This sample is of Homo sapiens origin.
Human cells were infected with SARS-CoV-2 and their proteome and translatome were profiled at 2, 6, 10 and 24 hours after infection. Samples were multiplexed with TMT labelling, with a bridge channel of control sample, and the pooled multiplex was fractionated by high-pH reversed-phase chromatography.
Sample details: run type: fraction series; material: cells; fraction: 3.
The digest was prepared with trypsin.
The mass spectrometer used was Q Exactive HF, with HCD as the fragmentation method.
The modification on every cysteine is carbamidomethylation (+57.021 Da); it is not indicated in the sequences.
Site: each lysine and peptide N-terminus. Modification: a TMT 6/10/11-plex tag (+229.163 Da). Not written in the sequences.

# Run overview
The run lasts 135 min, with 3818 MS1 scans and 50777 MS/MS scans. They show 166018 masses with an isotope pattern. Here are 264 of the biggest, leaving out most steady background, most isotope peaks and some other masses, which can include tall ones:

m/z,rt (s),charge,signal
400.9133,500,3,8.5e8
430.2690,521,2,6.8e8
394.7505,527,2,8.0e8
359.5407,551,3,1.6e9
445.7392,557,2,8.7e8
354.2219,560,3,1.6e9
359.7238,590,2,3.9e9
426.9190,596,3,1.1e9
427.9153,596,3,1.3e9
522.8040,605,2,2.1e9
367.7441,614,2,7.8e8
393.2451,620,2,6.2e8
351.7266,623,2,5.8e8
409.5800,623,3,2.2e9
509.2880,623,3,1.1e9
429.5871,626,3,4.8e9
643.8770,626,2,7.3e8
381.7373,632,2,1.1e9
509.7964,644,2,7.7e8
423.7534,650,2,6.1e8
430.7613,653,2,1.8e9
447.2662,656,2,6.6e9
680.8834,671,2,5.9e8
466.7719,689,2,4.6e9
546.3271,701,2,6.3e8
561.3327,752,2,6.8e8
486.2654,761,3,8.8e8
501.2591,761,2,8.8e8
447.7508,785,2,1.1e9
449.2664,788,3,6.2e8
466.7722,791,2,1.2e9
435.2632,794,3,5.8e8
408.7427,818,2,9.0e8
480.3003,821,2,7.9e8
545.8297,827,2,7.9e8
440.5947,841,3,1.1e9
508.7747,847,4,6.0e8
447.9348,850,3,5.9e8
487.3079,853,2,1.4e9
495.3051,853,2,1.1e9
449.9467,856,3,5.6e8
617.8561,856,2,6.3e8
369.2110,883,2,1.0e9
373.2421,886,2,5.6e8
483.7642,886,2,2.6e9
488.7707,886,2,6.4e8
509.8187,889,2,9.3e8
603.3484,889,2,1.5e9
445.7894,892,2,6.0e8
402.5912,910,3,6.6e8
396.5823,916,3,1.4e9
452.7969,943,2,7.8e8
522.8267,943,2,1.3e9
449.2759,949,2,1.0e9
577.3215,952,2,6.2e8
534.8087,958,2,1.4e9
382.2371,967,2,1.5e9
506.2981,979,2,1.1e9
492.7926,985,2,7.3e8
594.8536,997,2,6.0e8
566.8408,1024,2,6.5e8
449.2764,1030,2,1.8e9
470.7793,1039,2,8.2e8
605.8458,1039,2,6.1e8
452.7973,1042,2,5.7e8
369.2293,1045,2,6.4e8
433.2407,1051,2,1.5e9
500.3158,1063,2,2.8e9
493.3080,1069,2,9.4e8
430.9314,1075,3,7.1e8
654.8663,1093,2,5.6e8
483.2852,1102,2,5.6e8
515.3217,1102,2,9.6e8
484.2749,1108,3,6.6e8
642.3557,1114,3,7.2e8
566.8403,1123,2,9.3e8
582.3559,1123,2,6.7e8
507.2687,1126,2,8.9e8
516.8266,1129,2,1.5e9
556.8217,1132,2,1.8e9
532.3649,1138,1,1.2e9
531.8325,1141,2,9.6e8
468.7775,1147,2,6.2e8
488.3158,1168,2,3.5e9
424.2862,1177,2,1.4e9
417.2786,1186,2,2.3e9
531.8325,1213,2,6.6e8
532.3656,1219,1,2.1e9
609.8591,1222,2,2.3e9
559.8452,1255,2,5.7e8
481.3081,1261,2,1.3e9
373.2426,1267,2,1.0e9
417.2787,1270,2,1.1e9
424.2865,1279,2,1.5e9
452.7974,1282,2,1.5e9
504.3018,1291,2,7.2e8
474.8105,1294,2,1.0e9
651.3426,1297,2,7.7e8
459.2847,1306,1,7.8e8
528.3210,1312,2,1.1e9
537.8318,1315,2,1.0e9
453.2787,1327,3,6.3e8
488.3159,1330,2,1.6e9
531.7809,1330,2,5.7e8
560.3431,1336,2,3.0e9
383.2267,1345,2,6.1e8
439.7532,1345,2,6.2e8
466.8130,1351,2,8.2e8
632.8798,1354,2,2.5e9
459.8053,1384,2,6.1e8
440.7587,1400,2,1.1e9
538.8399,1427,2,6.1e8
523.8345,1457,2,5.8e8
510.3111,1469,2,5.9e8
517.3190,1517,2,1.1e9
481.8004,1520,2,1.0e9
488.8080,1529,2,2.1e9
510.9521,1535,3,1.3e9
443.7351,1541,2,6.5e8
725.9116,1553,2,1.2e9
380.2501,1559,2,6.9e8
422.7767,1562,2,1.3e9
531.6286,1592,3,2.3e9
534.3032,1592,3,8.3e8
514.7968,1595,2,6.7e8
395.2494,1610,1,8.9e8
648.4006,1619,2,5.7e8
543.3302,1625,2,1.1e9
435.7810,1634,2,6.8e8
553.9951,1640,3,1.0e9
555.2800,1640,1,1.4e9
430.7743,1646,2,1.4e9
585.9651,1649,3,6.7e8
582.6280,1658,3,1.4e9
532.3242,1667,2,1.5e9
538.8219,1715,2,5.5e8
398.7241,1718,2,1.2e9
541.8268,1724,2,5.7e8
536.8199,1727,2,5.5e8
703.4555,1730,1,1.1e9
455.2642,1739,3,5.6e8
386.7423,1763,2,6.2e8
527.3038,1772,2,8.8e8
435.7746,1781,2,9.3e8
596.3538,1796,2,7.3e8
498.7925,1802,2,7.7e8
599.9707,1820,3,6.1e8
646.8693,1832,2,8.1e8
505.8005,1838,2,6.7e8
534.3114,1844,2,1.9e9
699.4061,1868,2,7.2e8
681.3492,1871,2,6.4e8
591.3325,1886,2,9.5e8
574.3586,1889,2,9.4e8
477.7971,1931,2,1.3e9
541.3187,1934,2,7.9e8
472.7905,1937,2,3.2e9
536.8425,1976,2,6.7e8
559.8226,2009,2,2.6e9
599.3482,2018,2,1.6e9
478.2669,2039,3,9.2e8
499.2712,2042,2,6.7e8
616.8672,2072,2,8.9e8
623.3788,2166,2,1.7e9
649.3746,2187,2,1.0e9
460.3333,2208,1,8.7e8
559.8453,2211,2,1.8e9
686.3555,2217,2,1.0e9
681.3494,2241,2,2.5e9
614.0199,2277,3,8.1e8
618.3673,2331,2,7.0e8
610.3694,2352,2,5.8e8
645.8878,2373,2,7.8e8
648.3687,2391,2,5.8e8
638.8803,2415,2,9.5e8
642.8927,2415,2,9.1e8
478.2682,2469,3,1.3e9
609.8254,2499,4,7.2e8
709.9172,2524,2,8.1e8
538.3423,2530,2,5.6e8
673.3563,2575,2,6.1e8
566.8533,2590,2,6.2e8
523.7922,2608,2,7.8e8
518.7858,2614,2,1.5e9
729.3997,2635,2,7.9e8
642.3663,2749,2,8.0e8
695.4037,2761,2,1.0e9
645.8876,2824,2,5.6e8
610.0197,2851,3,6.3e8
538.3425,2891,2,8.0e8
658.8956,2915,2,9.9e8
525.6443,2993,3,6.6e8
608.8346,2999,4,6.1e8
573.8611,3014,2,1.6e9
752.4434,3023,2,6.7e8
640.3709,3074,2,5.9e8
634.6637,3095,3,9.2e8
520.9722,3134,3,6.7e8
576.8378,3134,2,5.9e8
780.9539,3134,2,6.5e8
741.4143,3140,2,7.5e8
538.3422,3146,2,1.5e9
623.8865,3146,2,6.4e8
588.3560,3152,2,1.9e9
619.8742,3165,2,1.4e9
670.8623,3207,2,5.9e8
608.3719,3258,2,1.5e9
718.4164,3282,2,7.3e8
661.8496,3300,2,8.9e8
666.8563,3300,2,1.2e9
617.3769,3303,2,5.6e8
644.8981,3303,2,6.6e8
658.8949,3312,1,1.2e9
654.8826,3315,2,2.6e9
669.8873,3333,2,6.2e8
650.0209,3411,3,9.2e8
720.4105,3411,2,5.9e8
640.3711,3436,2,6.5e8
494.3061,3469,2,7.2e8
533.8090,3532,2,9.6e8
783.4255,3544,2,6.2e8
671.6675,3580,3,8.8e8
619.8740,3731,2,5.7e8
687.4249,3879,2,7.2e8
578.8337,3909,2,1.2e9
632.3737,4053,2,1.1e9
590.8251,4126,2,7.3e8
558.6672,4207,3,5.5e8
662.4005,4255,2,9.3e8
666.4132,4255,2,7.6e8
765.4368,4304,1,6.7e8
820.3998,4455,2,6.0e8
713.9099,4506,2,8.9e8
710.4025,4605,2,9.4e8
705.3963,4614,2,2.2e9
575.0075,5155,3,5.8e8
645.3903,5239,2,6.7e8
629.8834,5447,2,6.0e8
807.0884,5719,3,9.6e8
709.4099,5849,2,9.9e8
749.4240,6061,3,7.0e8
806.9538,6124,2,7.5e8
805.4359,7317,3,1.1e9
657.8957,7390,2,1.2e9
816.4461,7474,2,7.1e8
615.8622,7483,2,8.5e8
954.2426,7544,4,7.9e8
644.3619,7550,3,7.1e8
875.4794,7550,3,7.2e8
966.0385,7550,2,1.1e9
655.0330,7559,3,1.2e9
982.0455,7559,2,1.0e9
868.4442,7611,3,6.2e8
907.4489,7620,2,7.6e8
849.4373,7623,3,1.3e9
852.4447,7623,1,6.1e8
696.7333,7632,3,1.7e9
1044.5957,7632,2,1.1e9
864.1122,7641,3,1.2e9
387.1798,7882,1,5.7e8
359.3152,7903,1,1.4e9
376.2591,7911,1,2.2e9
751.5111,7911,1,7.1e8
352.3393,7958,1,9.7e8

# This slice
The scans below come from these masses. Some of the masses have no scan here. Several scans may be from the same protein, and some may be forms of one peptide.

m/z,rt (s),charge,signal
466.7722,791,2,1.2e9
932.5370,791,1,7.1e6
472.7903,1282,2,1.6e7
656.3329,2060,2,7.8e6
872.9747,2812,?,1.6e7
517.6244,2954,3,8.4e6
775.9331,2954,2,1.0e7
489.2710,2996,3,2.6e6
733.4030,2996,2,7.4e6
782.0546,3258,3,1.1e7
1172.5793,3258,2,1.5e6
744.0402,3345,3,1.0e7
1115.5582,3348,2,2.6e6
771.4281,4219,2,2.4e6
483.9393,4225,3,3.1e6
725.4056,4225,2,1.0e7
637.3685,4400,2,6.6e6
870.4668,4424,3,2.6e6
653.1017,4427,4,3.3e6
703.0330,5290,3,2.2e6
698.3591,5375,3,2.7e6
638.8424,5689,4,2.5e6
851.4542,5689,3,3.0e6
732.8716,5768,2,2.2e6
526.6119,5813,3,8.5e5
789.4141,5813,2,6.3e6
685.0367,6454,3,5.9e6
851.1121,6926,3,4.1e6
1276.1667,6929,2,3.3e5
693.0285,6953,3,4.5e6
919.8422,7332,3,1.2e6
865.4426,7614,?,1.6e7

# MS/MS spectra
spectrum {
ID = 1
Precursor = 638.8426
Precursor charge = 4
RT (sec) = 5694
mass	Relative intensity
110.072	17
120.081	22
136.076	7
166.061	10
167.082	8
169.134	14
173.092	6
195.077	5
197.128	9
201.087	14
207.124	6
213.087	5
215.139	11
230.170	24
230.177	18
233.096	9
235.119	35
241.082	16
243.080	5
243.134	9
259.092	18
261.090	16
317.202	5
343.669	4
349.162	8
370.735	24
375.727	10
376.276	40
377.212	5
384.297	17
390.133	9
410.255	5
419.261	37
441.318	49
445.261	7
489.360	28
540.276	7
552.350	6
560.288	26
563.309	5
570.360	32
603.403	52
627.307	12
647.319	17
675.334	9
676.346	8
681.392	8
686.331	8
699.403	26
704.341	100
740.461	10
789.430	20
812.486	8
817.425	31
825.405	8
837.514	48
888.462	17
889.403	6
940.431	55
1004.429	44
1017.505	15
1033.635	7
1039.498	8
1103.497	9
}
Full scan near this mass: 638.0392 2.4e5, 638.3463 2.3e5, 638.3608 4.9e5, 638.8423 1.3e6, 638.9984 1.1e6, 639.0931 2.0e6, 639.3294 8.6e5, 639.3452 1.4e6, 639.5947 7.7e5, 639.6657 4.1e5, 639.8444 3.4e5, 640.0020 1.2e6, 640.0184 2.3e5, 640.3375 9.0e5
Peak identities:
376.276 y1
489.360 y2
603.403 y3
740.461 y4
370.735 y4++
837.514 y5
419.261 y5++
1033.635 y7
317.202 b1
445.261 b2
560.288 b3
647.319 b4
704.341 b5
817.425 b6
888.462 b7
1017.505 b8
686.331 b5-H2O
676.346 a5
789.430 a6
169.134 int(PV-CO)
173.092 int(AE-CO)
197.128 int(PV)
201.087 int(AE)
207.124 int(PH-CO)
215.139 int(EL-CO)
233.096 int(EM-CO)
235.119 int(PH)
241.082 int(EE-H2O)
243.080 int(EM-H2O)
243.134 int(EL)
259.092 int(EE)
261.090 int(EM)
349.162 int(PHN)
390.133 int(EME)
110.072 imm(H)
230.170 whole tag
Putative peptide: SQDSGIAEMEELPVPHNIK 0.99
Protein: Phytanoyl-CoA hydroxylase-interacting protein-like (PHYHIPL, Q96FC7)

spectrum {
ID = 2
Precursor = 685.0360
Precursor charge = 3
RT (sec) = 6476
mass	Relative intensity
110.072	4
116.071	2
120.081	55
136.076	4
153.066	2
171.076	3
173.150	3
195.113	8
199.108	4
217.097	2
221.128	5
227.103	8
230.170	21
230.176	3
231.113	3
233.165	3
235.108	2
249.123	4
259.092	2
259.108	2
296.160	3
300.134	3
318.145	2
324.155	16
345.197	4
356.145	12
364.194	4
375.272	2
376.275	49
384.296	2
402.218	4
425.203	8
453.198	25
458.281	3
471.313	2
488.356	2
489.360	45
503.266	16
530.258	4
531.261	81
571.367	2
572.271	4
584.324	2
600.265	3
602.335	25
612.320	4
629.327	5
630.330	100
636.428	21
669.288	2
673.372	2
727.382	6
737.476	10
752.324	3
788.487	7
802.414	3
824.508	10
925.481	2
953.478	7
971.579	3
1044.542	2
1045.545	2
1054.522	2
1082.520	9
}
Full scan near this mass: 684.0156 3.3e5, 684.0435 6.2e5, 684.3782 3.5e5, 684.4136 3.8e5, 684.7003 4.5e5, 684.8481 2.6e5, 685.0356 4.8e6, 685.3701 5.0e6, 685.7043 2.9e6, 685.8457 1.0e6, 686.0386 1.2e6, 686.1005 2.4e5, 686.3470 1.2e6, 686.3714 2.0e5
Peak identities:
376.275 y1
489.360 y2
636.428 y3
737.476 y4
824.508 y5
971.579 y6
345.197 b1
402.218 b2
531.261 b3
630.330 b4
727.382 b5
953.478 b7
1082.520 b8
612.320 b4-H2O
503.266 a3
602.335 a4
925.481 a7
1054.522 a8
195.113 int(PP)
199.108 int(PE-CO)
217.097 int(FS-H2O)
221.128 int(TF-CO)
227.103 int(PE)
231.113 int(TF-H2O)
235.108 int(FS)
249.123 int(TF)
259.092 int(EE)
324.155 int(PPE)
356.145 int(PEE)
453.198 int(PPEE)
600.265 int(PPEEF)
120.081 imm(F)
230.170 whole tag
Putative peptide: DGEVPPEEFSTFIK 0.99
Protein: Peptidyl-prolyl cis-trans isomerase FKBP10 (FKBP10, Q96AY3)

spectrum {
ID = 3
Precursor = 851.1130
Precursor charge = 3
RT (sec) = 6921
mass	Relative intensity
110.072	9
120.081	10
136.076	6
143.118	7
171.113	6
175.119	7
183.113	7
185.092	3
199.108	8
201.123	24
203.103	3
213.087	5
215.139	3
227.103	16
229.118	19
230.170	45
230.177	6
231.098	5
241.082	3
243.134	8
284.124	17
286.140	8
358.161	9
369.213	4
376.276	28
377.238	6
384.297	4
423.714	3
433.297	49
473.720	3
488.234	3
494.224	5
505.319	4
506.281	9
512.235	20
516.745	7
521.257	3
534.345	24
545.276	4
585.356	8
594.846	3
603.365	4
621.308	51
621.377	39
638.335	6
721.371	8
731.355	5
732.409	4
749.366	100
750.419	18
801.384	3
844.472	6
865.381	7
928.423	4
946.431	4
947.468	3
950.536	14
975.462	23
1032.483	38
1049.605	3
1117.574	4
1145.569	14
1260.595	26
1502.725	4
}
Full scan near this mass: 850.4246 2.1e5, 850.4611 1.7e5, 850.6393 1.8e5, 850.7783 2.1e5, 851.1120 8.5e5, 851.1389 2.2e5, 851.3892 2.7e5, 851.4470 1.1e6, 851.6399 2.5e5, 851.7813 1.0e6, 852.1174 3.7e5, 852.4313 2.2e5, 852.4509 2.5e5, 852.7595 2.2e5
Peak identities:
376.276 y1
433.297 y2
534.345 y3
621.377 y4
750.419 y5
950.536 y7
1049.605 y8
377.238 b1
506.281 b2
621.308 b3
749.366 b4
975.462 b6
1032.483 b7
1145.569 b8
1260.595 b9
1502.725 b11
603.365 y4-H2O
732.409 y5-H2O
731.355 b4-H2O
721.371 a4
947.468 a6
1117.574 a8
143.118 int(GI-CO)
171.113 int(GI)
183.113 int(VT-H2O)
199.108 int(PE-CO)
201.123 int(VT)
203.103 int(TE-CO)
213.087 int(TE-H2O)
215.139 int(LE-CO)
227.103 int(PE)
229.118 int(ID)
231.098 int(TE)
243.134 int(LE)
284.124 int(PEG)
286.140 int(GID)
358.161 int(DLE)
512.235 int(PEGID)
120.081 imm(F)
230.170 whole tag
Putative peptide: FEDQPEGIDLEVVTESTGK 0.99
Protein: Transcription elongation factor SPT5 (SUPT5H, O00267)

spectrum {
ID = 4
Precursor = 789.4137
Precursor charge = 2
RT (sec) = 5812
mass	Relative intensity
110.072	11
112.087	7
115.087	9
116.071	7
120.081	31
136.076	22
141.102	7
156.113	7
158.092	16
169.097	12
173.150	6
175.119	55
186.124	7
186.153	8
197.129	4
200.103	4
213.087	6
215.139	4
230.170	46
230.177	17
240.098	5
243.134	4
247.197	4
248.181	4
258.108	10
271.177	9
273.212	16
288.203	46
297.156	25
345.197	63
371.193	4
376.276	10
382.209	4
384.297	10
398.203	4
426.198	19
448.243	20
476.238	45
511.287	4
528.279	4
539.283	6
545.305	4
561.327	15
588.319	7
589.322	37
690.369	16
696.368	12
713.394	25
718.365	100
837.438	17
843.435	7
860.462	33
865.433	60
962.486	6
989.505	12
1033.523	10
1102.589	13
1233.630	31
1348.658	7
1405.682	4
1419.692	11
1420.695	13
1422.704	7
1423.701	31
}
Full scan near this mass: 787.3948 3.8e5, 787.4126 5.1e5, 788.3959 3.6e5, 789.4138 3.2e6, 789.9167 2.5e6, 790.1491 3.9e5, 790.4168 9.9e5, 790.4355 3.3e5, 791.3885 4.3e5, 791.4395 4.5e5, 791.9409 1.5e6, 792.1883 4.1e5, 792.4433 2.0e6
Peak identities:
175.119 y1
288.203 y2
545.305 y4
713.394 y6
860.462 y7
989.505 y8
1102.589 y9
1233.630 y10
345.197 b1
476.238 b2
589.322 b3
718.365 b4
865.433 b5
962.486 b6
1033.523 b7
158.092 y1-NH3
271.177 y2-NH3
528.279 y4-NH3
696.368 y6-NH3
843.435 y7-NH3
448.243 a2
561.327 a3
690.369 a4
837.438 a5
141.102 int(PA-CO)
169.097 int(PA)
200.103 int(AQ)
215.139 int(LE-CO)
240.098 int(QE-H2O)
243.134 int(LE)
258.108 int(QE)
297.156 int(PAQ)
371.193 int(QEL)
426.198 int(PAQE)
539.283 int(PAQEL)
112.087 imm(R-NH3)
120.081 imm(F)
230.170 whole tag
Putative peptide: DMLEFPAQELR 0.99
Protein: Transcription elongation factor SPT5 (SUPT5H, O00267)

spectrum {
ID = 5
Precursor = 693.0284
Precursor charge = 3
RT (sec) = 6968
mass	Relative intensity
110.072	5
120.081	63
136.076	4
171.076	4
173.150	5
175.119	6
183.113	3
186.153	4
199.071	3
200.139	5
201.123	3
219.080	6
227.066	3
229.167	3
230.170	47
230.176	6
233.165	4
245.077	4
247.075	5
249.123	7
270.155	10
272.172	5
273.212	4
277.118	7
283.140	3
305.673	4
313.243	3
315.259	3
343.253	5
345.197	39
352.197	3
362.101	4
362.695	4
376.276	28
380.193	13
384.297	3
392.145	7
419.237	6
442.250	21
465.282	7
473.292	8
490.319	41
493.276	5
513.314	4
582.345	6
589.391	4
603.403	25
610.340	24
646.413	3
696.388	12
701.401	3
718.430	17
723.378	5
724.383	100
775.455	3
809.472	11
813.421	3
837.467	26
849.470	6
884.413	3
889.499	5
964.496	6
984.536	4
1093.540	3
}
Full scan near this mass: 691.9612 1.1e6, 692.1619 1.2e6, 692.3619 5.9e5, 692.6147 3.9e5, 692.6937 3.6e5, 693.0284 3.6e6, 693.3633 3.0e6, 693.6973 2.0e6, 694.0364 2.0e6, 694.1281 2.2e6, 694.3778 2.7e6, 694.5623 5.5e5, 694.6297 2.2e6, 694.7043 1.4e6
Peak identities:
376.276 y1
490.319 y2
603.403 y3
718.430 y4
849.470 y5
964.496 y6
1093.540 y7
345.197 b1
442.250 b2
610.340 b4
724.383 b5
837.467 b6
984.536 b7
473.292 y2-NH3
701.401 y4-NH3
582.345 a4
696.388 a5
809.472 a6
219.080 int(DM-CO)
227.066 int(ED-H2O)
245.077 int(ED)
247.075 int(DM)
249.123 int(FE-CO)
277.118 int(FE)
283.140 int(PAN)
362.101 int(DMD)
380.193 int(PPAN)
392.145 int(FED)
493.276 int(PPANL)
120.081 imm(F)
230.170 whole tag
Putative peptide: DPPANLFEDMDLNK 0.99
Protein: Peptidyl-prolyl cis-trans isomerase FKBP10 (FKBP10, Q96AY3)

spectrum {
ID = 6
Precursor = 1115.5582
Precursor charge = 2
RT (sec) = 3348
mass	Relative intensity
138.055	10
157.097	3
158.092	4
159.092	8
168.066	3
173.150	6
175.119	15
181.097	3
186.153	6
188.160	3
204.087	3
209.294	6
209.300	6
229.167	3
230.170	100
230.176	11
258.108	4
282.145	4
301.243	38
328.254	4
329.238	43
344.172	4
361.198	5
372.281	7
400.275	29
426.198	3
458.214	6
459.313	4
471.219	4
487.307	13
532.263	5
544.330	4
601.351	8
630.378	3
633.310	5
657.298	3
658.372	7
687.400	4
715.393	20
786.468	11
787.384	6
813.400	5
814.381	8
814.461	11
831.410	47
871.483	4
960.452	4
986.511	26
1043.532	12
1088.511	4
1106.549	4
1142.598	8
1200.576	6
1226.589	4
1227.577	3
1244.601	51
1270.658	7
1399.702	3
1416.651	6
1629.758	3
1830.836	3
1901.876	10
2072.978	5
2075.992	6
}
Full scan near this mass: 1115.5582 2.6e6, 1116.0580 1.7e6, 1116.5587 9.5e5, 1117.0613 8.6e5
Peak identities:
175.119 y1
361.198 y2
532.263 y4
633.310 y5
831.410 y7
960.452 y8
1088.511 y9
1244.601 y11
1416.651 y13
1629.758 y16
1830.836 y19
1901.876 y20
329.238 b1
400.275 b2
487.307 b3
544.330 b4
601.351 b5
658.372 b6
715.393 b7
814.461 b8
871.483 b9
986.511 b10
1043.532 b11
1142.598 b12
1270.658 b13
1399.702 b14
158.092 y1-NH3
344.172 y2-NH3
458.214 y3-NH3
813.400 y7-H2O
814.381 y7-NH3
1226.589 y11-H2O
1227.577 y11-NH3
301.243 a1
372.281 a2
459.313 a3
630.378 a6
687.400 a7
786.468 a8
1106.549 precursor-H2O++
157.097 int(GV)
258.108 int(QE)
471.219 int(PTTGN)
657.298 int(PTTGNW)
159.092 imm(W)
230.170 whole tag
Putative peptide: VASGGGGVGDGVQEPTTGNWR 0.99
Protein: Dynamin-1-like protein (DNM1L, O00429)

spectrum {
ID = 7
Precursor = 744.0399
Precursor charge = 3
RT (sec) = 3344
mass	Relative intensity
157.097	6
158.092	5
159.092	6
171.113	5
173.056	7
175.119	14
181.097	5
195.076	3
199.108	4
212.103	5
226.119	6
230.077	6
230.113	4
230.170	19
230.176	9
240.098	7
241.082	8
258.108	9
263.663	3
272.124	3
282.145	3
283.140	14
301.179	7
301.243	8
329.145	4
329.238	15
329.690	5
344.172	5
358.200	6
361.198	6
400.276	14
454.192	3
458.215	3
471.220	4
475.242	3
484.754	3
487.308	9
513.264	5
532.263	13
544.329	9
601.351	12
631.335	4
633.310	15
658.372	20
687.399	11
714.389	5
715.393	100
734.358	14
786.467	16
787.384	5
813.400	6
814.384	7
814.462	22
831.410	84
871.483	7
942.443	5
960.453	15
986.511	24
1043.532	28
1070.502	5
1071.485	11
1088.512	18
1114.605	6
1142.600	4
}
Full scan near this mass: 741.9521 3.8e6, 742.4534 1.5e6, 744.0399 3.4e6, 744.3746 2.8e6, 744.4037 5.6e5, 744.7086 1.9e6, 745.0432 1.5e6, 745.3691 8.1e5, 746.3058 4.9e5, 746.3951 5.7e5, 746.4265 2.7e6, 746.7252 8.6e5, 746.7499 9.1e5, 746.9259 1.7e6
Same neutral mass as scan 6, at another charge and at about the same time. The peaks in common include scan 6's b12, y1, y2, y4, y5, y7, y8 and y9.
Peak identities:
175.119 y1
361.198 y2
475.242 y3
532.263 y4
633.310 y5
734.358 y6
831.410 y7
960.453 y8
1088.512 y9
329.238 b1
400.276 b2
487.308 b3
544.329 b4
601.351 b5
658.372 b6
715.393 b7
814.462 b8
871.483 b9
986.511 b10
1043.532 b11
1142.600 b12
158.092 y1-NH3
344.172 y2-NH3
458.215 y3-NH3
813.400 y7-H2O
814.384 y7-NH3
942.443 y8-H2O
1070.502 y9-H2O
1071.485 y9-NH3
301.243 a1
687.399 a7
786.467 a8
1114.605 a12
157.097 int(GV)
171.113 int(PT-CO)
173.056 int(GD)
181.097 int(PT-H2O)
199.108 int(PT)
230.077 int(GDG)
230.113 int(QE-CO)
240.098 int(QE-H2O)
258.108 int(QE)
272.124 int(VGD)
329.145 int(GVGD)
471.220 int(PTTGN)
159.092 imm(W)
230.170 whole tag
Putative peptide: VASGGGGVGDGVQEPTTGNWR 0.99
Protein: Dynamin-1-like protein (DNM1L, O00429)

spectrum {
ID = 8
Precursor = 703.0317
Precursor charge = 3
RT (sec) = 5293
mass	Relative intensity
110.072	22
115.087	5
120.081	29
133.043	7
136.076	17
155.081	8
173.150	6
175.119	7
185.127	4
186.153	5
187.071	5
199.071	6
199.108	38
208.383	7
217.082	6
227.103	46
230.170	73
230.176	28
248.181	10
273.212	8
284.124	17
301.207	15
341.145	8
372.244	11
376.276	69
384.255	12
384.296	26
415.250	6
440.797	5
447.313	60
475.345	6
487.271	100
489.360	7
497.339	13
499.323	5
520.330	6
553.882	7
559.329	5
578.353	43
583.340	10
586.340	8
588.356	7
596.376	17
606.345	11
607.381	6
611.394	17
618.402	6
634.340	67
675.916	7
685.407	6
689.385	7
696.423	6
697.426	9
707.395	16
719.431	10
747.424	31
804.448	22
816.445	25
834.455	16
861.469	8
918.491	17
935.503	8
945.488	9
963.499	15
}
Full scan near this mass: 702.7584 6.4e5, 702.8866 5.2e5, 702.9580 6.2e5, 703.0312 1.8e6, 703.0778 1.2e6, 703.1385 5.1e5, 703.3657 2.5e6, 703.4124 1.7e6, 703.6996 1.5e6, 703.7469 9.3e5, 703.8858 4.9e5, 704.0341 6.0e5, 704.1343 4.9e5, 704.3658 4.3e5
Peak identities:
376.276 y1
447.313 y2
578.353 y3
707.395 y4
804.448 y5
861.469 y6
918.491 y7
301.207 b1
372.244 b2
487.271 b3
634.340 b4
747.424 b5
834.455 b6
963.499 b7
689.385 y4-H2O
816.445 b6-H2O
945.488 b7-H2O
273.212 a1
606.345 a4
719.431 a5
935.503 a7
155.081 int(GP)
187.071 int(AD)
199.071 int(SE-H2O)
199.108 int(EP-CO)
217.082 int(SE)
227.103 int(EP)
284.124 int(PEG)
341.145 int(PEGG)
120.081 imm(F)
230.170 whole tag
Putative peptide: AADFLSEPEGGPEMAK 0.99
Protein: E3 ubiquitin-protein ligase RNF213 (RNF213, Q63HN8)

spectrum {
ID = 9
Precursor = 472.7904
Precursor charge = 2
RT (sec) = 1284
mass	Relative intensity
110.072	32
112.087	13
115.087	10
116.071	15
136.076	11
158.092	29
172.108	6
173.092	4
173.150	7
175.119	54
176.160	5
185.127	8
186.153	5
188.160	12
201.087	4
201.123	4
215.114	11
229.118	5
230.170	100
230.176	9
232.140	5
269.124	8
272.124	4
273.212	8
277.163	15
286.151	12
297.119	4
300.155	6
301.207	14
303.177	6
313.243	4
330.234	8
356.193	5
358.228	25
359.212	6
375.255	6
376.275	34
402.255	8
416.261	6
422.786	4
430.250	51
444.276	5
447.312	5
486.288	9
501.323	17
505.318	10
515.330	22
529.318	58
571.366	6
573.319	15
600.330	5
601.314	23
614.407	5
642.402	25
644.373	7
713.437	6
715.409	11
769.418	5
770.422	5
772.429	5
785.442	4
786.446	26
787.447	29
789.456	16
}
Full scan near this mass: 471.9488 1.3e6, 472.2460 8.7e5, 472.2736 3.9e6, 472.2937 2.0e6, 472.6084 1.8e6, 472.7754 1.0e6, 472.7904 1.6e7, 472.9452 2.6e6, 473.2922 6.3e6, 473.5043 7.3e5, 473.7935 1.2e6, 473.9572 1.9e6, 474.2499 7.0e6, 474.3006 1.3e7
Peak identities:
175.119 y1
232.140 y2
303.177 y3
416.261 y4
515.330 y5
644.373 y6
301.207 b1
430.250 b2
529.318 b3
642.402 b4
713.437 b5
158.092 y1-NH3
215.114 y2-NH3
286.151 y3-NH3
273.212 a1
402.255 a2
501.323 a3
614.407 a4
112.087 imm(R-NH3)
230.170 whole tag
Putative peptide: AEVIAGR 0.99
Protein: Phytanoyl-CoA hydroxylase-interacting protein-like (PHYHIPL, Q96FC7)

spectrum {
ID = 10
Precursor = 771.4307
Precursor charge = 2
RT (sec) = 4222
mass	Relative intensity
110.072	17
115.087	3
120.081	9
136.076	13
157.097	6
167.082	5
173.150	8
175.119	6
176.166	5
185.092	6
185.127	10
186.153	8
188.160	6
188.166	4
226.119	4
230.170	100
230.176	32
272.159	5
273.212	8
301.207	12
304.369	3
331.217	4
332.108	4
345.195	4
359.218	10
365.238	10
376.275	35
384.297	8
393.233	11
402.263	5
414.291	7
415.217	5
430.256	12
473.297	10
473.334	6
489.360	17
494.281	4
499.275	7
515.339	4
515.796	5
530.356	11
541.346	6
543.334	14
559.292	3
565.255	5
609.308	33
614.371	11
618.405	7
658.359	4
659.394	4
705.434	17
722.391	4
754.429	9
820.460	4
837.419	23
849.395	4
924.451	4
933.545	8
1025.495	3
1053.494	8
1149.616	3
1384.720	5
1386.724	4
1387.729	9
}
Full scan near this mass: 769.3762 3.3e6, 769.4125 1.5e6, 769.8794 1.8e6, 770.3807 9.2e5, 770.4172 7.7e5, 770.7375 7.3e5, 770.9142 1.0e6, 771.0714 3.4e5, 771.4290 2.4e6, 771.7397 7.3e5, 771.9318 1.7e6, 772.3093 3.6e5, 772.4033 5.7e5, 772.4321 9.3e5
Peak identities:
376.275 y1
489.360 y2
618.405 y3
705.434 y4
820.460 y5
933.545 y6
1149.616 y8
393.233 b1
494.281 b2
609.308 b3
722.391 b4
837.419 b5
924.451 b6
1053.494 b7
365.238 a1
1025.495 a7
332.108 int(DSE)
136.076 imm(Y)
230.170 whole tag
Putative peptide: YTDLDSELK 0.99
Protein: E3 ubiquitin-protein ligase RNF213 (RNF213, Q63HN8)

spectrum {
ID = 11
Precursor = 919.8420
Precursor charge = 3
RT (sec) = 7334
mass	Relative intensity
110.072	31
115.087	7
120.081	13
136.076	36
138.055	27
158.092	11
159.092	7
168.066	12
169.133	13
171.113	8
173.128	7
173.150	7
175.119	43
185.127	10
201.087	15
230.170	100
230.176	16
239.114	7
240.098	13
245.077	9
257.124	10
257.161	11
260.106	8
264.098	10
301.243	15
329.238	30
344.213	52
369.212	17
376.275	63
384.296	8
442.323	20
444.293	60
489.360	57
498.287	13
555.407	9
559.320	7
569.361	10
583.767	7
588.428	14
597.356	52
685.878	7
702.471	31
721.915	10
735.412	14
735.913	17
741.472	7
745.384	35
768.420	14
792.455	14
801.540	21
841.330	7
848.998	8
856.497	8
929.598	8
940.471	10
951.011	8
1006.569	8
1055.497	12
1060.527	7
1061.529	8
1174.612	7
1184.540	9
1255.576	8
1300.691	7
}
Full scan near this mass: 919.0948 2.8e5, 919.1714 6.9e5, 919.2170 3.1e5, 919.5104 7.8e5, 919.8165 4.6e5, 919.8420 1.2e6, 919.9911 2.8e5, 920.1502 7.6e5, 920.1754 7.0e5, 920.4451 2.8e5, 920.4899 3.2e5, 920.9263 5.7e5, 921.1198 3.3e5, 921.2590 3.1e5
Peak identities:
175.119 y1
444.293 y4
559.320 y5
745.384 y7
1060.527 y10
329.238 b1
442.323 b2
555.407 b3
741.472 b5
856.497 b6
685.878 b11++
735.412 b12++
158.092 y1-NH3
257.161 y2-NH3
498.287 b7-NH3++
301.243 a1
230.170 whole tag
735.913 b12++ iso1
1061.529 y10 iso1
Putative peptide: VILGEDREATGVLLSIDGEDGIVR via the M+2 peak 0.99
Protein: Transcription elongation factor SPT5 (SUPT5H, O00267)

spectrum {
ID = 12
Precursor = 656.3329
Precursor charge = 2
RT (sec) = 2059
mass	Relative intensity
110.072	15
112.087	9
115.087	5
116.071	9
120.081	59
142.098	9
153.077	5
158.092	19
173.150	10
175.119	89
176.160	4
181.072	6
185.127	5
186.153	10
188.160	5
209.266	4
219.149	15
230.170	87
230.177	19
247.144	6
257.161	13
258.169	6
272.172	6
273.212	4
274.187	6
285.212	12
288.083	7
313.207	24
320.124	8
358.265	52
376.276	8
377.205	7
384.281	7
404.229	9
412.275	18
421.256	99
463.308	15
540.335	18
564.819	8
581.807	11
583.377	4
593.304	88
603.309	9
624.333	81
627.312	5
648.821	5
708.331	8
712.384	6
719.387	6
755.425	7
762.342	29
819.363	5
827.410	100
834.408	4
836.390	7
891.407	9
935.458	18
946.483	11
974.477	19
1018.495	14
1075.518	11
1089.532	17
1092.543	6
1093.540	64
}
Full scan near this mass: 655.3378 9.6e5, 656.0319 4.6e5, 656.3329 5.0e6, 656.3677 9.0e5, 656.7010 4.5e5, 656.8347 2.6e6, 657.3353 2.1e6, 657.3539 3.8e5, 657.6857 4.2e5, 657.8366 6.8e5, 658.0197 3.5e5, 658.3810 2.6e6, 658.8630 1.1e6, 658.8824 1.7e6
Peak identities:
175.119 y1
274.187 y2
421.256 y3
593.304 y5
708.331 y6
836.390 y7
935.458 y8
377.205 b1
891.407 b6
158.092 y1-NH3
257.161 y2-NH3
404.229 y3-NH3
819.363 y7-NH3
412.275 b2-CH4SO
540.335 b3-CH4SO
712.384 b5-CH4SO
827.410 b6-CH4SO
974.477 b7-CH4SO
624.333 precursor-CH4SO++
288.083 int(DGD)
320.124 int(GDF)
112.087 imm(R-NH3)
120.081 imm(F)
230.170 whole tag
Putative peptide: M(+15.99)VQDGDFVR 0.99
Protein: Peptidyl-prolyl cis-trans isomerase FKBP10 (FKBP10, Q96AY3)

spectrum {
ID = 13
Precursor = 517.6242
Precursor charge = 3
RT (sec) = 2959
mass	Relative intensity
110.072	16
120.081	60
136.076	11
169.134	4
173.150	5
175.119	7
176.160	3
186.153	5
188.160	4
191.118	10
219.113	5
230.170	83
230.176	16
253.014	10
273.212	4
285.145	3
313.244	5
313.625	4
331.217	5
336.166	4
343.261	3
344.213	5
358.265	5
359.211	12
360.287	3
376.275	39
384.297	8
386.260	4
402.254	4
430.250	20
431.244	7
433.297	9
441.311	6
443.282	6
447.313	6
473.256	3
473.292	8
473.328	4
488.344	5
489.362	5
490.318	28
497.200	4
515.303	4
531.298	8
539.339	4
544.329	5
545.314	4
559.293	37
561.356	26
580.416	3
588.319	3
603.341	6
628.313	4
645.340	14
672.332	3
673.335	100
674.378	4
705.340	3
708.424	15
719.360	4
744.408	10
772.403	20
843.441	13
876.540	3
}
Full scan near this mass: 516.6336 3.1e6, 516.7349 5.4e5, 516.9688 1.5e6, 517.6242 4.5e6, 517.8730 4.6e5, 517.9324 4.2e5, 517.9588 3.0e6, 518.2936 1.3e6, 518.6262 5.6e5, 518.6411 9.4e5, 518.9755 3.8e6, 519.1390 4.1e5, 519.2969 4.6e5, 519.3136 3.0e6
Peak identities:
376.275 y1
490.318 y2
561.356 y3
708.424 y4
359.211 b1
430.250 b2
559.293 b3
673.335 b4
772.403 b5
843.441 b6
358.265 y1-H2O
473.292 y2-NH3
544.329 y3-NH3
588.319 y9-NH3++
331.217 a1
402.254 a2
531.298 a3
645.340 a4
744.408 a5
191.118 int(AF-CO)
219.113 int(AF)
120.081 imm(F)
230.170 whole tag
Putative peptide: EAENVAFANK 0.99
Protein: E3 ubiquitin-protein ligase RNF213 (RNF213, Q63HN8)

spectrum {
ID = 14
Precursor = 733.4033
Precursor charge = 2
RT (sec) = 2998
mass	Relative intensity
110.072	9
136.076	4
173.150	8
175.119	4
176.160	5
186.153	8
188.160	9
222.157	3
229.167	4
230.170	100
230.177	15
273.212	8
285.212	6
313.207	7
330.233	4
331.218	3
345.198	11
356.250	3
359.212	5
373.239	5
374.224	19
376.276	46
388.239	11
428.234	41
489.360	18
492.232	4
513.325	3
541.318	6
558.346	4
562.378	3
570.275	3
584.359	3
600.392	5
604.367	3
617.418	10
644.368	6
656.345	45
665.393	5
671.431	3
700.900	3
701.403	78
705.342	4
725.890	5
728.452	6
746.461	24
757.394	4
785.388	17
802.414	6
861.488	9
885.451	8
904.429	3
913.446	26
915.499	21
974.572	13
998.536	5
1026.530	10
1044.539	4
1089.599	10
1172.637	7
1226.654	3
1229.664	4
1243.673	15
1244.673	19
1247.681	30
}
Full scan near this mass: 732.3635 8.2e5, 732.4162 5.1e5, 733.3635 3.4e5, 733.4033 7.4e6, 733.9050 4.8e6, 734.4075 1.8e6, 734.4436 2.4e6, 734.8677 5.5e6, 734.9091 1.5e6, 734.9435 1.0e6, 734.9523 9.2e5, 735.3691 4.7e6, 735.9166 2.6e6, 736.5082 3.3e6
Peak identities:
376.276 y1
489.360 y2
617.418 y3
746.461 y4
861.488 y5
974.572 y6
1089.599 y7
492.232 b2
600.392 y3-NH3
728.452 y4-H2O
428.234 b2-CH4SO
541.318 b3-CH4SO
656.345 b4-CH4SO
785.388 b5-CH4SO
913.446 b6-CH4SO
1026.530 b7-CH4SO
701.403 precursor-CH4SO++
230.170 whole tag
Putative peptide: M(+15.99)DLDEQLK 0.99
Protein: Transcription elongation factor SPT5 (SUPT5H, O00267)

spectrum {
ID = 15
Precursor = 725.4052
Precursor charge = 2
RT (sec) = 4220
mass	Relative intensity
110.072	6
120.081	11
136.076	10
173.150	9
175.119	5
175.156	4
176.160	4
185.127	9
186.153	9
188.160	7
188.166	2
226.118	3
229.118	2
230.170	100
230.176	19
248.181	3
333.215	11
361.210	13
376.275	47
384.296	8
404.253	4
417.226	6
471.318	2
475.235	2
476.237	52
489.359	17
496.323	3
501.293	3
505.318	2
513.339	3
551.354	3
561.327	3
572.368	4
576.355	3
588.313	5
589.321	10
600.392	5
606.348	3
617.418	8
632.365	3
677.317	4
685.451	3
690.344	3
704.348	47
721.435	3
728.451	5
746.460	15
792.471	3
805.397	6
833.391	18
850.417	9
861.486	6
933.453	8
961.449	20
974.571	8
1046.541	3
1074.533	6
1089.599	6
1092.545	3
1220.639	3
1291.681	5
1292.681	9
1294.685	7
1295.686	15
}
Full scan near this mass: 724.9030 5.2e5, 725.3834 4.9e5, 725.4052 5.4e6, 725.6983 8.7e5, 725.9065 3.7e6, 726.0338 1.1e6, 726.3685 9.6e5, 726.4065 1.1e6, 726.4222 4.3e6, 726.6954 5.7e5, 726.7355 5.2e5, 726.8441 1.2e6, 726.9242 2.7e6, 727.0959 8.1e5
Compared with scan 14, the neutral mass is about 16.00 Da lighter. The peaks in common include that scan's y1, y2, y3, y4, y5, y6 and y7. Moved by the same mass: scan 14's b2 to 476.237.
Peak identities:
376.275 y1
489.359 y2
617.418 y3
746.460 y4
861.486 y5
974.571 y6
1089.599 y7
361.210 b1
476.237 b2
589.321 b3
704.348 b4
833.391 b5
961.449 b6
1074.533 b7
600.392 y3-NH3
728.451 y4-H2O
333.215 a1
561.327 a3
805.397 a5
933.453 a6
1046.541 a7
229.118 int(DL)
230.170 whole tag
Putative peptide: MDLDEQLK 0.99
Protein: Transcription elongation factor SPT5 (SUPT5H, O00267)

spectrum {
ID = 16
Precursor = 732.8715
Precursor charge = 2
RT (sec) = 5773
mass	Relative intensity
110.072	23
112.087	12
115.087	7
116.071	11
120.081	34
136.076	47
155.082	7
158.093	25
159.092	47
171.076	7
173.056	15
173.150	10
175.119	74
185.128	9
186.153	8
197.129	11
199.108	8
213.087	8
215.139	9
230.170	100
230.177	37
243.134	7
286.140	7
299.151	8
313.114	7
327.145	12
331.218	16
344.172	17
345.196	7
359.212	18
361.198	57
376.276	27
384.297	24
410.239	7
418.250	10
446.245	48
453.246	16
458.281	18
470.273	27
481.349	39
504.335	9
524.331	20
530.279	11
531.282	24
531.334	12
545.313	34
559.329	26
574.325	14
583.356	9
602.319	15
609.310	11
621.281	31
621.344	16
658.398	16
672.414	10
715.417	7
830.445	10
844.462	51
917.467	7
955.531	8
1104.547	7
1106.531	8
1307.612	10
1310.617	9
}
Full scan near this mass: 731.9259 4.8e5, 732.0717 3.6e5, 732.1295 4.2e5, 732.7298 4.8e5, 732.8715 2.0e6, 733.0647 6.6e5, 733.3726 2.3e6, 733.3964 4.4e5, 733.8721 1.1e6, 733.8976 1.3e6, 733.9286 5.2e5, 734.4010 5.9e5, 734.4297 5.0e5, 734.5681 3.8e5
Peak identities:
175.119 y1
361.198 y2
621.281 y4
1106.531 y9
359.212 b1
446.245 b2
559.329 b3
672.414 b4
844.462 b6
1104.547 b8
158.093 y1-NH3
344.172 y2-NH3
331.218 a1
418.250 a2
531.334 a3
286.140 int(LGD)
112.087 imm(R-NH3)
159.092 imm(W)
230.170 whole tag
Putative peptide: ESLLGDMEWR 0.99
Protein: E3 ubiquitin-protein ligase RNF213 (RNF213, Q63HN8)

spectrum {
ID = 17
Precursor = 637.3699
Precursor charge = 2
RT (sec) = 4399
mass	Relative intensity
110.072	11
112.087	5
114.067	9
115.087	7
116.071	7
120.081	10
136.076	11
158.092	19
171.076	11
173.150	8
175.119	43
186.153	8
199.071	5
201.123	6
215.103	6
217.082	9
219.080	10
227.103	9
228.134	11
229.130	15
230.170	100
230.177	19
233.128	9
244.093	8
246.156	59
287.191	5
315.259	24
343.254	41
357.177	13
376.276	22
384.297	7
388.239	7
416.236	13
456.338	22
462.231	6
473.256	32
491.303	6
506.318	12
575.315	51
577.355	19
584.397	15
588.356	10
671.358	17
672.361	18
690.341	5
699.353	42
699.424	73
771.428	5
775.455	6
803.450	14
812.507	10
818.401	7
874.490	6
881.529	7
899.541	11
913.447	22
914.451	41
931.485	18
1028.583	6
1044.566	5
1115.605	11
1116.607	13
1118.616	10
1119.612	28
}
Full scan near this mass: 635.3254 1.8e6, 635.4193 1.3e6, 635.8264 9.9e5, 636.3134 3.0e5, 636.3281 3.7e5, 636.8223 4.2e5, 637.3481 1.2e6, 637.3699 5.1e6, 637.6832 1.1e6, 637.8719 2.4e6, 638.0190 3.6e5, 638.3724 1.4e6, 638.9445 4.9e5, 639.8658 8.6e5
Peak identities:
175.119 y1
246.156 y2
462.231 y4
575.315 y5
690.341 y6
818.401 y7
931.485 y8
343.254 b1
456.338 b2
584.397 b3
699.424 b4
812.507 b5
899.541 b6
1028.583 b7
158.092 y1-NH3
229.130 y2-NH3
914.451 y8-NH3
881.529 b6-H2O
315.259 a1
199.071 int(SE-H2O)
201.123 int(IS)
217.082 int(SE)
244.093 int(QD)
357.177 int(LQD)
112.087 imm(R-NH3)
230.170 whole tag
Putative peptide: LLQDISEAR 0.99
Protein: E3 ubiquitin-protein ligase RNF213 (RNF213, Q63HN8)

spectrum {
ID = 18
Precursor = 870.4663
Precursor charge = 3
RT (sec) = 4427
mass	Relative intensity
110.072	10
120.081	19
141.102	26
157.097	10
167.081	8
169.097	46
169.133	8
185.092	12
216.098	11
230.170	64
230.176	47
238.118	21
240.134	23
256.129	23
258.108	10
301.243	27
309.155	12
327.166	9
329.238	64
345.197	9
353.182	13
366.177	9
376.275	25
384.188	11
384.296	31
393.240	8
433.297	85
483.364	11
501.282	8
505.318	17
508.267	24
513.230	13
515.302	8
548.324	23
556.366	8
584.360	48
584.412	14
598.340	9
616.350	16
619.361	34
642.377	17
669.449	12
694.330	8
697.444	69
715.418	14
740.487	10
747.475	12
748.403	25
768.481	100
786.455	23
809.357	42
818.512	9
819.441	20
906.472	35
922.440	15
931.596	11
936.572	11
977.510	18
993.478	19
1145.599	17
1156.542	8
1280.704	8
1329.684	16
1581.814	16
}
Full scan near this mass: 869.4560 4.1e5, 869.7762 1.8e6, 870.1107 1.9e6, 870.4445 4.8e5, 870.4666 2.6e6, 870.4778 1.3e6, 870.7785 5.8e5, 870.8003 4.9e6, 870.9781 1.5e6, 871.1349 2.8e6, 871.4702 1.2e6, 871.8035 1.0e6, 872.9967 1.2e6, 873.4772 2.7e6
Peak identities:
376.275 y1
433.297 y2
548.324 y3
619.361 y4
748.403 y5
819.441 y6
906.472 y7
977.510 y8
1145.599 y10
1329.684 y12
329.238 b1
584.360 b4
697.444 b5
768.481 b6
936.572 b8
1280.704 b11
301.243 a1
556.366 a4
669.449 a5
740.487 a6
141.102 int(AP-CO)
157.097 int(PS-CO)
167.081 int(PS-H2O)
169.097 int(AP)
185.092 int(PS)
216.098 int(SQ)
238.118 int(PSA-H2O)
240.134 int(APA)
256.129 int(PSA)
258.108 int(QE)
327.166 int(APAS)
353.182 int(PSPA)
384.188 int(PASQ)
513.230 int(PASQE)
230.170 whole tag
Putative peptide: VPSALAPASQEPSPAASAEADGK 0.99
Protein: Dynamin-1-like protein (DNM1L, O00429)

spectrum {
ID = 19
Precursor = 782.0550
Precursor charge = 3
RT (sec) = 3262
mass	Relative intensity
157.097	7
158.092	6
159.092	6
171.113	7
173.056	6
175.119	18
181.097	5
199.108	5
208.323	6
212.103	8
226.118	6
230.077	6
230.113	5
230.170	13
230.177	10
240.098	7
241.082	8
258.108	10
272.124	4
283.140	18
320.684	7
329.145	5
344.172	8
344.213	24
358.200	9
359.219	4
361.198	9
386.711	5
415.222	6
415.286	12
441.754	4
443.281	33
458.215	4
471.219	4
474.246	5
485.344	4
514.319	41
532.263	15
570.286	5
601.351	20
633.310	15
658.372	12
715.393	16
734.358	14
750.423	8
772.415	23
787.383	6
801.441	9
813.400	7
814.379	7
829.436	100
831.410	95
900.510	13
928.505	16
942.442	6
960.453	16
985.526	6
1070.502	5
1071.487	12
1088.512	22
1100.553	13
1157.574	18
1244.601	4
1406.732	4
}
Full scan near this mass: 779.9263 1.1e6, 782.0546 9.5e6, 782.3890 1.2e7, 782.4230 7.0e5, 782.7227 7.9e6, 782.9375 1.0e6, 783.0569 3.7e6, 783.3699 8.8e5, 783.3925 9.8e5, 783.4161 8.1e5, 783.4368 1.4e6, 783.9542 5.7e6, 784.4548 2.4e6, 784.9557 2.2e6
Compared with scan 6, the neutral mass is about 114.04 Da heavier. Shared peaks include that scan's y1, y2, y4, y5, y7, y8, y9 and y11. Moved by the same mass: scan 6's b1 to 443.281 (b2 here), b2 to 514.319 (b3 here), b3 to 601.351 (b4 here), b4 to 658.372 (b5 here), b5 to 715.393 (b6 here).
Peak identities:
175.119 y1
361.198 y2
532.263 y4
633.310 y5
734.358 y6
831.410 y7
960.453 y8
1088.512 y9
1244.601 y11
344.213 b1
443.281 b2
514.319 b3
601.351 b4
658.372 b5
715.393 b6
772.415 b7
829.436 b8
928.505 b9
985.526 b10
1100.553 b11
1157.574 b12
158.092 y1-NH3
344.172 y2-NH3
458.215 y3-NH3
813.400 y7-H2O
814.379 y7-NH3
942.442 y8-H2O
1070.502 y9-H2O
1071.487 y9-NH3
415.286 a2
801.441 a8
900.510 a9
157.097 int(GV)
171.113 int(VA)
173.056 int(GD)
181.097 int(PT-H2O)
199.108 int(PT)
230.077 int(GDG)
230.113 int(QE-CO)
240.098 int(QE-H2O)
258.108 int(QE)
272.124 int(VGD)
329.145 int(GVGD)
471.219 int(PTTGN)
159.092 imm(W)
230.170 whole tag
Putative peptide: NVASGGGGVGDGVQEPTTGNWR 0.99
Protein: Dynamin-1-like protein (DNM1L, O00429)

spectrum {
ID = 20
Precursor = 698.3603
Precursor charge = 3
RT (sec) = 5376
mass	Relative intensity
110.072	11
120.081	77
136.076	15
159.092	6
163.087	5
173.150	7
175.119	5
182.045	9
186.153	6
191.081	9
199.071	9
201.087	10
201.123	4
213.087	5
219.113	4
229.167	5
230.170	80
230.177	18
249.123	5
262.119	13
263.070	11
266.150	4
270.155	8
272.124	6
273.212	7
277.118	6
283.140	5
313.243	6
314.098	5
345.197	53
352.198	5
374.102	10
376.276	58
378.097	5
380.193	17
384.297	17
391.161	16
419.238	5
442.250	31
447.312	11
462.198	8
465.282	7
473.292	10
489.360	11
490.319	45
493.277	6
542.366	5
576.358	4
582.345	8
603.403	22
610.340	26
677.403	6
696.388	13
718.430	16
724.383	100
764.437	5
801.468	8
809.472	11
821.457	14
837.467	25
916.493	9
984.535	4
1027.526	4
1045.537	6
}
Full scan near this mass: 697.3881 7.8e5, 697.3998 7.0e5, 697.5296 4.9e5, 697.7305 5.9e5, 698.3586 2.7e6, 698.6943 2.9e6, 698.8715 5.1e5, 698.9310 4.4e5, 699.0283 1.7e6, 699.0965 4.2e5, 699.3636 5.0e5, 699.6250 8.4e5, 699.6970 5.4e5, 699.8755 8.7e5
Against scan 5, this peptide measures about 16.00 Da heavier. Shared peaks include scan 5's b4, b5, b6, b7, y1, y2, y3 and y4.
Peak identities:
376.276 y1
490.319 y2
603.403 y3
718.430 y4
345.197 b1
442.250 b2
610.340 b4
724.383 b5
837.467 b6
984.535 b7
473.292 y2-NH3
801.468 y5-CH4SO
916.493 y6-CH4SO
1045.537 y7-CH4SO
582.345 a4
696.388 a5
809.472 a6
249.123 int(FE-CO)
263.070 int(DM(+15.99))
266.150 int(PPA)
277.118 int(FE)
283.140 int(PAN)
378.097 int(DM(+15.99)D)
380.193 int(PPAN)
493.277 int(PPANL)
120.081 imm(F)
230.170 whole tag
Putative peptide: DPPANLFEDM(+15.99)DLNK 0.99
Protein: Peptidyl-prolyl cis-trans isomerase FKBP10 (FKBP10, Q96AY3)

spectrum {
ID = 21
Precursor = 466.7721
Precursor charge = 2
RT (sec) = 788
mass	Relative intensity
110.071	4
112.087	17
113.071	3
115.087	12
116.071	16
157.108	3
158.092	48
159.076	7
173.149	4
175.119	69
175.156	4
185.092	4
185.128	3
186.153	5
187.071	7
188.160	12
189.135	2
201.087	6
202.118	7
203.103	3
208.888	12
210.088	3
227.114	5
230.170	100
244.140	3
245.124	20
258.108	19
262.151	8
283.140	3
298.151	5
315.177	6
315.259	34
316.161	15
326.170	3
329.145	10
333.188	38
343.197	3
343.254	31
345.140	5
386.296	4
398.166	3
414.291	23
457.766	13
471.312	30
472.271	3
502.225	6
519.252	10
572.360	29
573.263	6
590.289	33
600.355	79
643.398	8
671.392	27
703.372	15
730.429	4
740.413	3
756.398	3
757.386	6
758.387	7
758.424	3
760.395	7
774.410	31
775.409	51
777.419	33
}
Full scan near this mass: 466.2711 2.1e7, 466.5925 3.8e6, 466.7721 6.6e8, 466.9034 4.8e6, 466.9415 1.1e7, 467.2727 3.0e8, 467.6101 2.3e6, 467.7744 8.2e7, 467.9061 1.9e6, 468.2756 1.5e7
Peak identities:
175.119 y1
262.151 y2
333.188 y3
519.252 y5
590.289 y6
343.254 b1
414.291 b2
471.312 b3
600.355 b4
671.392 b5
758.424 b6
157.108 y1-H2O
158.092 y1-NH3
244.140 y2-H2O
245.124 y2-NH3
315.177 y3-H2O
316.161 y3-NH3
502.225 y5-NH3
573.263 y6-NH3
740.413 b6-H2O
315.259 a1
386.296 a2
572.360 a4
643.398 a5
730.429 a6
457.766 precursor-H2O++
159.076 int(AS)
187.071 int(GE)
201.087 int(EA)
258.108 int(AGE)
329.145 int(AGEA)
345.140 int(GEAS)
112.087 imm(R-NH3)
230.170 whole tag
Putative peptide: IAGEASR 0.99
Protein: Histone H2B type 1-J (H2BC11, P06899) (or a close relative)

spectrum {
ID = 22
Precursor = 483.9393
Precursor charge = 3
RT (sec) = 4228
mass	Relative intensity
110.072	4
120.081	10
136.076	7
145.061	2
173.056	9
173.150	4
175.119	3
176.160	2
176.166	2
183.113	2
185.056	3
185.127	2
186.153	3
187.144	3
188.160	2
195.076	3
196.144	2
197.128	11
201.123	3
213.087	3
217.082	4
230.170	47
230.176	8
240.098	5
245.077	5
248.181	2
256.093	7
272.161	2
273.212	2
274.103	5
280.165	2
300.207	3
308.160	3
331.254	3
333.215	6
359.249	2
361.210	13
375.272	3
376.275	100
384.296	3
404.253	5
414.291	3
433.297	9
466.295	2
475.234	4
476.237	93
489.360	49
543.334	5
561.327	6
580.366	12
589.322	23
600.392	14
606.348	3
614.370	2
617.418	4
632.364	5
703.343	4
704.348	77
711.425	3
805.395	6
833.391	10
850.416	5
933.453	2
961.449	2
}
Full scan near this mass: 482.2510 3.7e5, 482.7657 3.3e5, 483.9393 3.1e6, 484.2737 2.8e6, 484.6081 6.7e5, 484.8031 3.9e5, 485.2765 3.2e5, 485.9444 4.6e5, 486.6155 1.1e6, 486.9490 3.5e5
Same neutral mass as scan 15, at another charge and at about the same time. The peaks in common include that scan's b2, b3, b4, b5, b6, y1, y2 and y3.
Peak identities:
376.275 y1
489.360 y2
617.418 y3
361.210 b1
476.237 b2
589.322 b3
704.348 b4
833.391 b5
961.449 b6
359.249 y1-NH3
600.392 y3-NH3
333.215 a1
561.327 a3
805.395 a5
933.453 a6
217.082 int(DE-CO)
245.077 int(DE)
230.170 whole tag
Putative peptide: MDLDEQLK 0.99
Protein: Transcription elongation factor SPT5 (SUPT5H, O00267)

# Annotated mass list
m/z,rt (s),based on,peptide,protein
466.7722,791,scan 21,IAGEASR,H2BC11 (or a close relative)
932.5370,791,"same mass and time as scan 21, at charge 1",IAGEASR,H2BC11 (or a close relative)
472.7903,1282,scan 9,AEVIAGR,PHYHIPL
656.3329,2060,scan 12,M(+15.99)VQDGDFVR,FKBP10
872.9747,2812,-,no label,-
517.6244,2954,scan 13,EAENVAFANK,RNF213
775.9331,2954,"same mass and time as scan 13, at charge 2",EAENVAFANK,RNF213
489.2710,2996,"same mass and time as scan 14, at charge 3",M(+15.99)DLDEQLK,SUPT5H
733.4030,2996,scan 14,M(+15.99)DLDEQLK,SUPT5H
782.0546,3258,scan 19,NVASGGGGVGDGVQEPTTGNWR,DNM1L
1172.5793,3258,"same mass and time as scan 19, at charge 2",NVASGGGGVGDGVQEPTTGNWR,DNM1L
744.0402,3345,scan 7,VASGGGGVGDGVQEPTTGNWR,DNM1L
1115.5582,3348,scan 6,VASGGGGVGDGVQEPTTGNWR,DNM1L
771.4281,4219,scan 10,YTDLDSELK,RNF213
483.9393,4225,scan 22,MDLDEQLK,SUPT5H
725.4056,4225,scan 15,MDLDEQLK,SUPT5H
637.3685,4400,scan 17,LLQDISEAR,RNF213
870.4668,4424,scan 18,VPSALAPASQEPSPAASAEADGK,DNM1L
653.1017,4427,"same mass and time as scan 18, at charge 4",VPSALAPASQEPSPAASAEADGK,DNM1L
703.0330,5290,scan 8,AADFLSEPEGGPEMAK,RNF213
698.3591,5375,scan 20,DPPANLFEDM(+15.99)DLNK,FKBP10
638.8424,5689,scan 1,SQDSGIAEMEELPVPHNIK,PHYHIPL
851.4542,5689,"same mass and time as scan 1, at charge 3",SQDSGIAEMEELPVPHNIK,PHYHIPL
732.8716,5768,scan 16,ESLLGDMEWR,RNF213
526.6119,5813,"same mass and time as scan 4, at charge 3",DMLEFPAQELR,SUPT5H
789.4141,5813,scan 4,DMLEFPAQELR,SUPT5H
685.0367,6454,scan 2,DGEVPPEEFSTFIK,FKBP10
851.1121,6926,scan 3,FEDQPEGIDLEVVTESTGK,SUPT5H
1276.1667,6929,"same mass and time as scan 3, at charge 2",FEDQPEGIDLEVVTESTGK,SUPT5H
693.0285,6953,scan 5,DPPANLFEDMDLNK,FKBP10
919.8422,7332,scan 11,VILGEDREATGVLLSIDGEDGIVR via the M+2 peak,SUPT5H
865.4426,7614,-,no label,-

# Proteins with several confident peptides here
- Scans 1 and 9: 2 peptides of Phytanoyl-CoA hydroxylase-interacting protein-like (PHYHIPL, Q96FC7). These scans cover residues 39-57 and 173-179 of its 376 residues.
- Scans 2, 5, 12 and 20: 3 peptides of Peptidyl-prolyl cis-trans isomerase FKBP10 (FKBP10, Q96AY3). These scans cover residues 170-178 and 500-527 of its 582 residues.
- Scans 3, 4, 11, 14, 15 and 22: 4 peptides of Transcription elongation factor SPT5 (SUPT5H, O00267). These scans cover residues 396-414, 459-469 and 1043-1074 of its 1087 residues.
- Scans 6, 7, 18 and 19: 3 peptides of Dynamin-1-like protein (DNM1L, O00429). These scans cover residues 536-558 and 569-590 of its 736 residues.
- Scans 8, 10, 13, 16 and 17: 5 peptides of E3 ubiquitin-protein ligase RNF213 (RNF213, Q63HN8). These scans cover residues 955-964, 1314-1322, 1406-1414, 2466-2475 and 4239-4254 of its 5207 residues.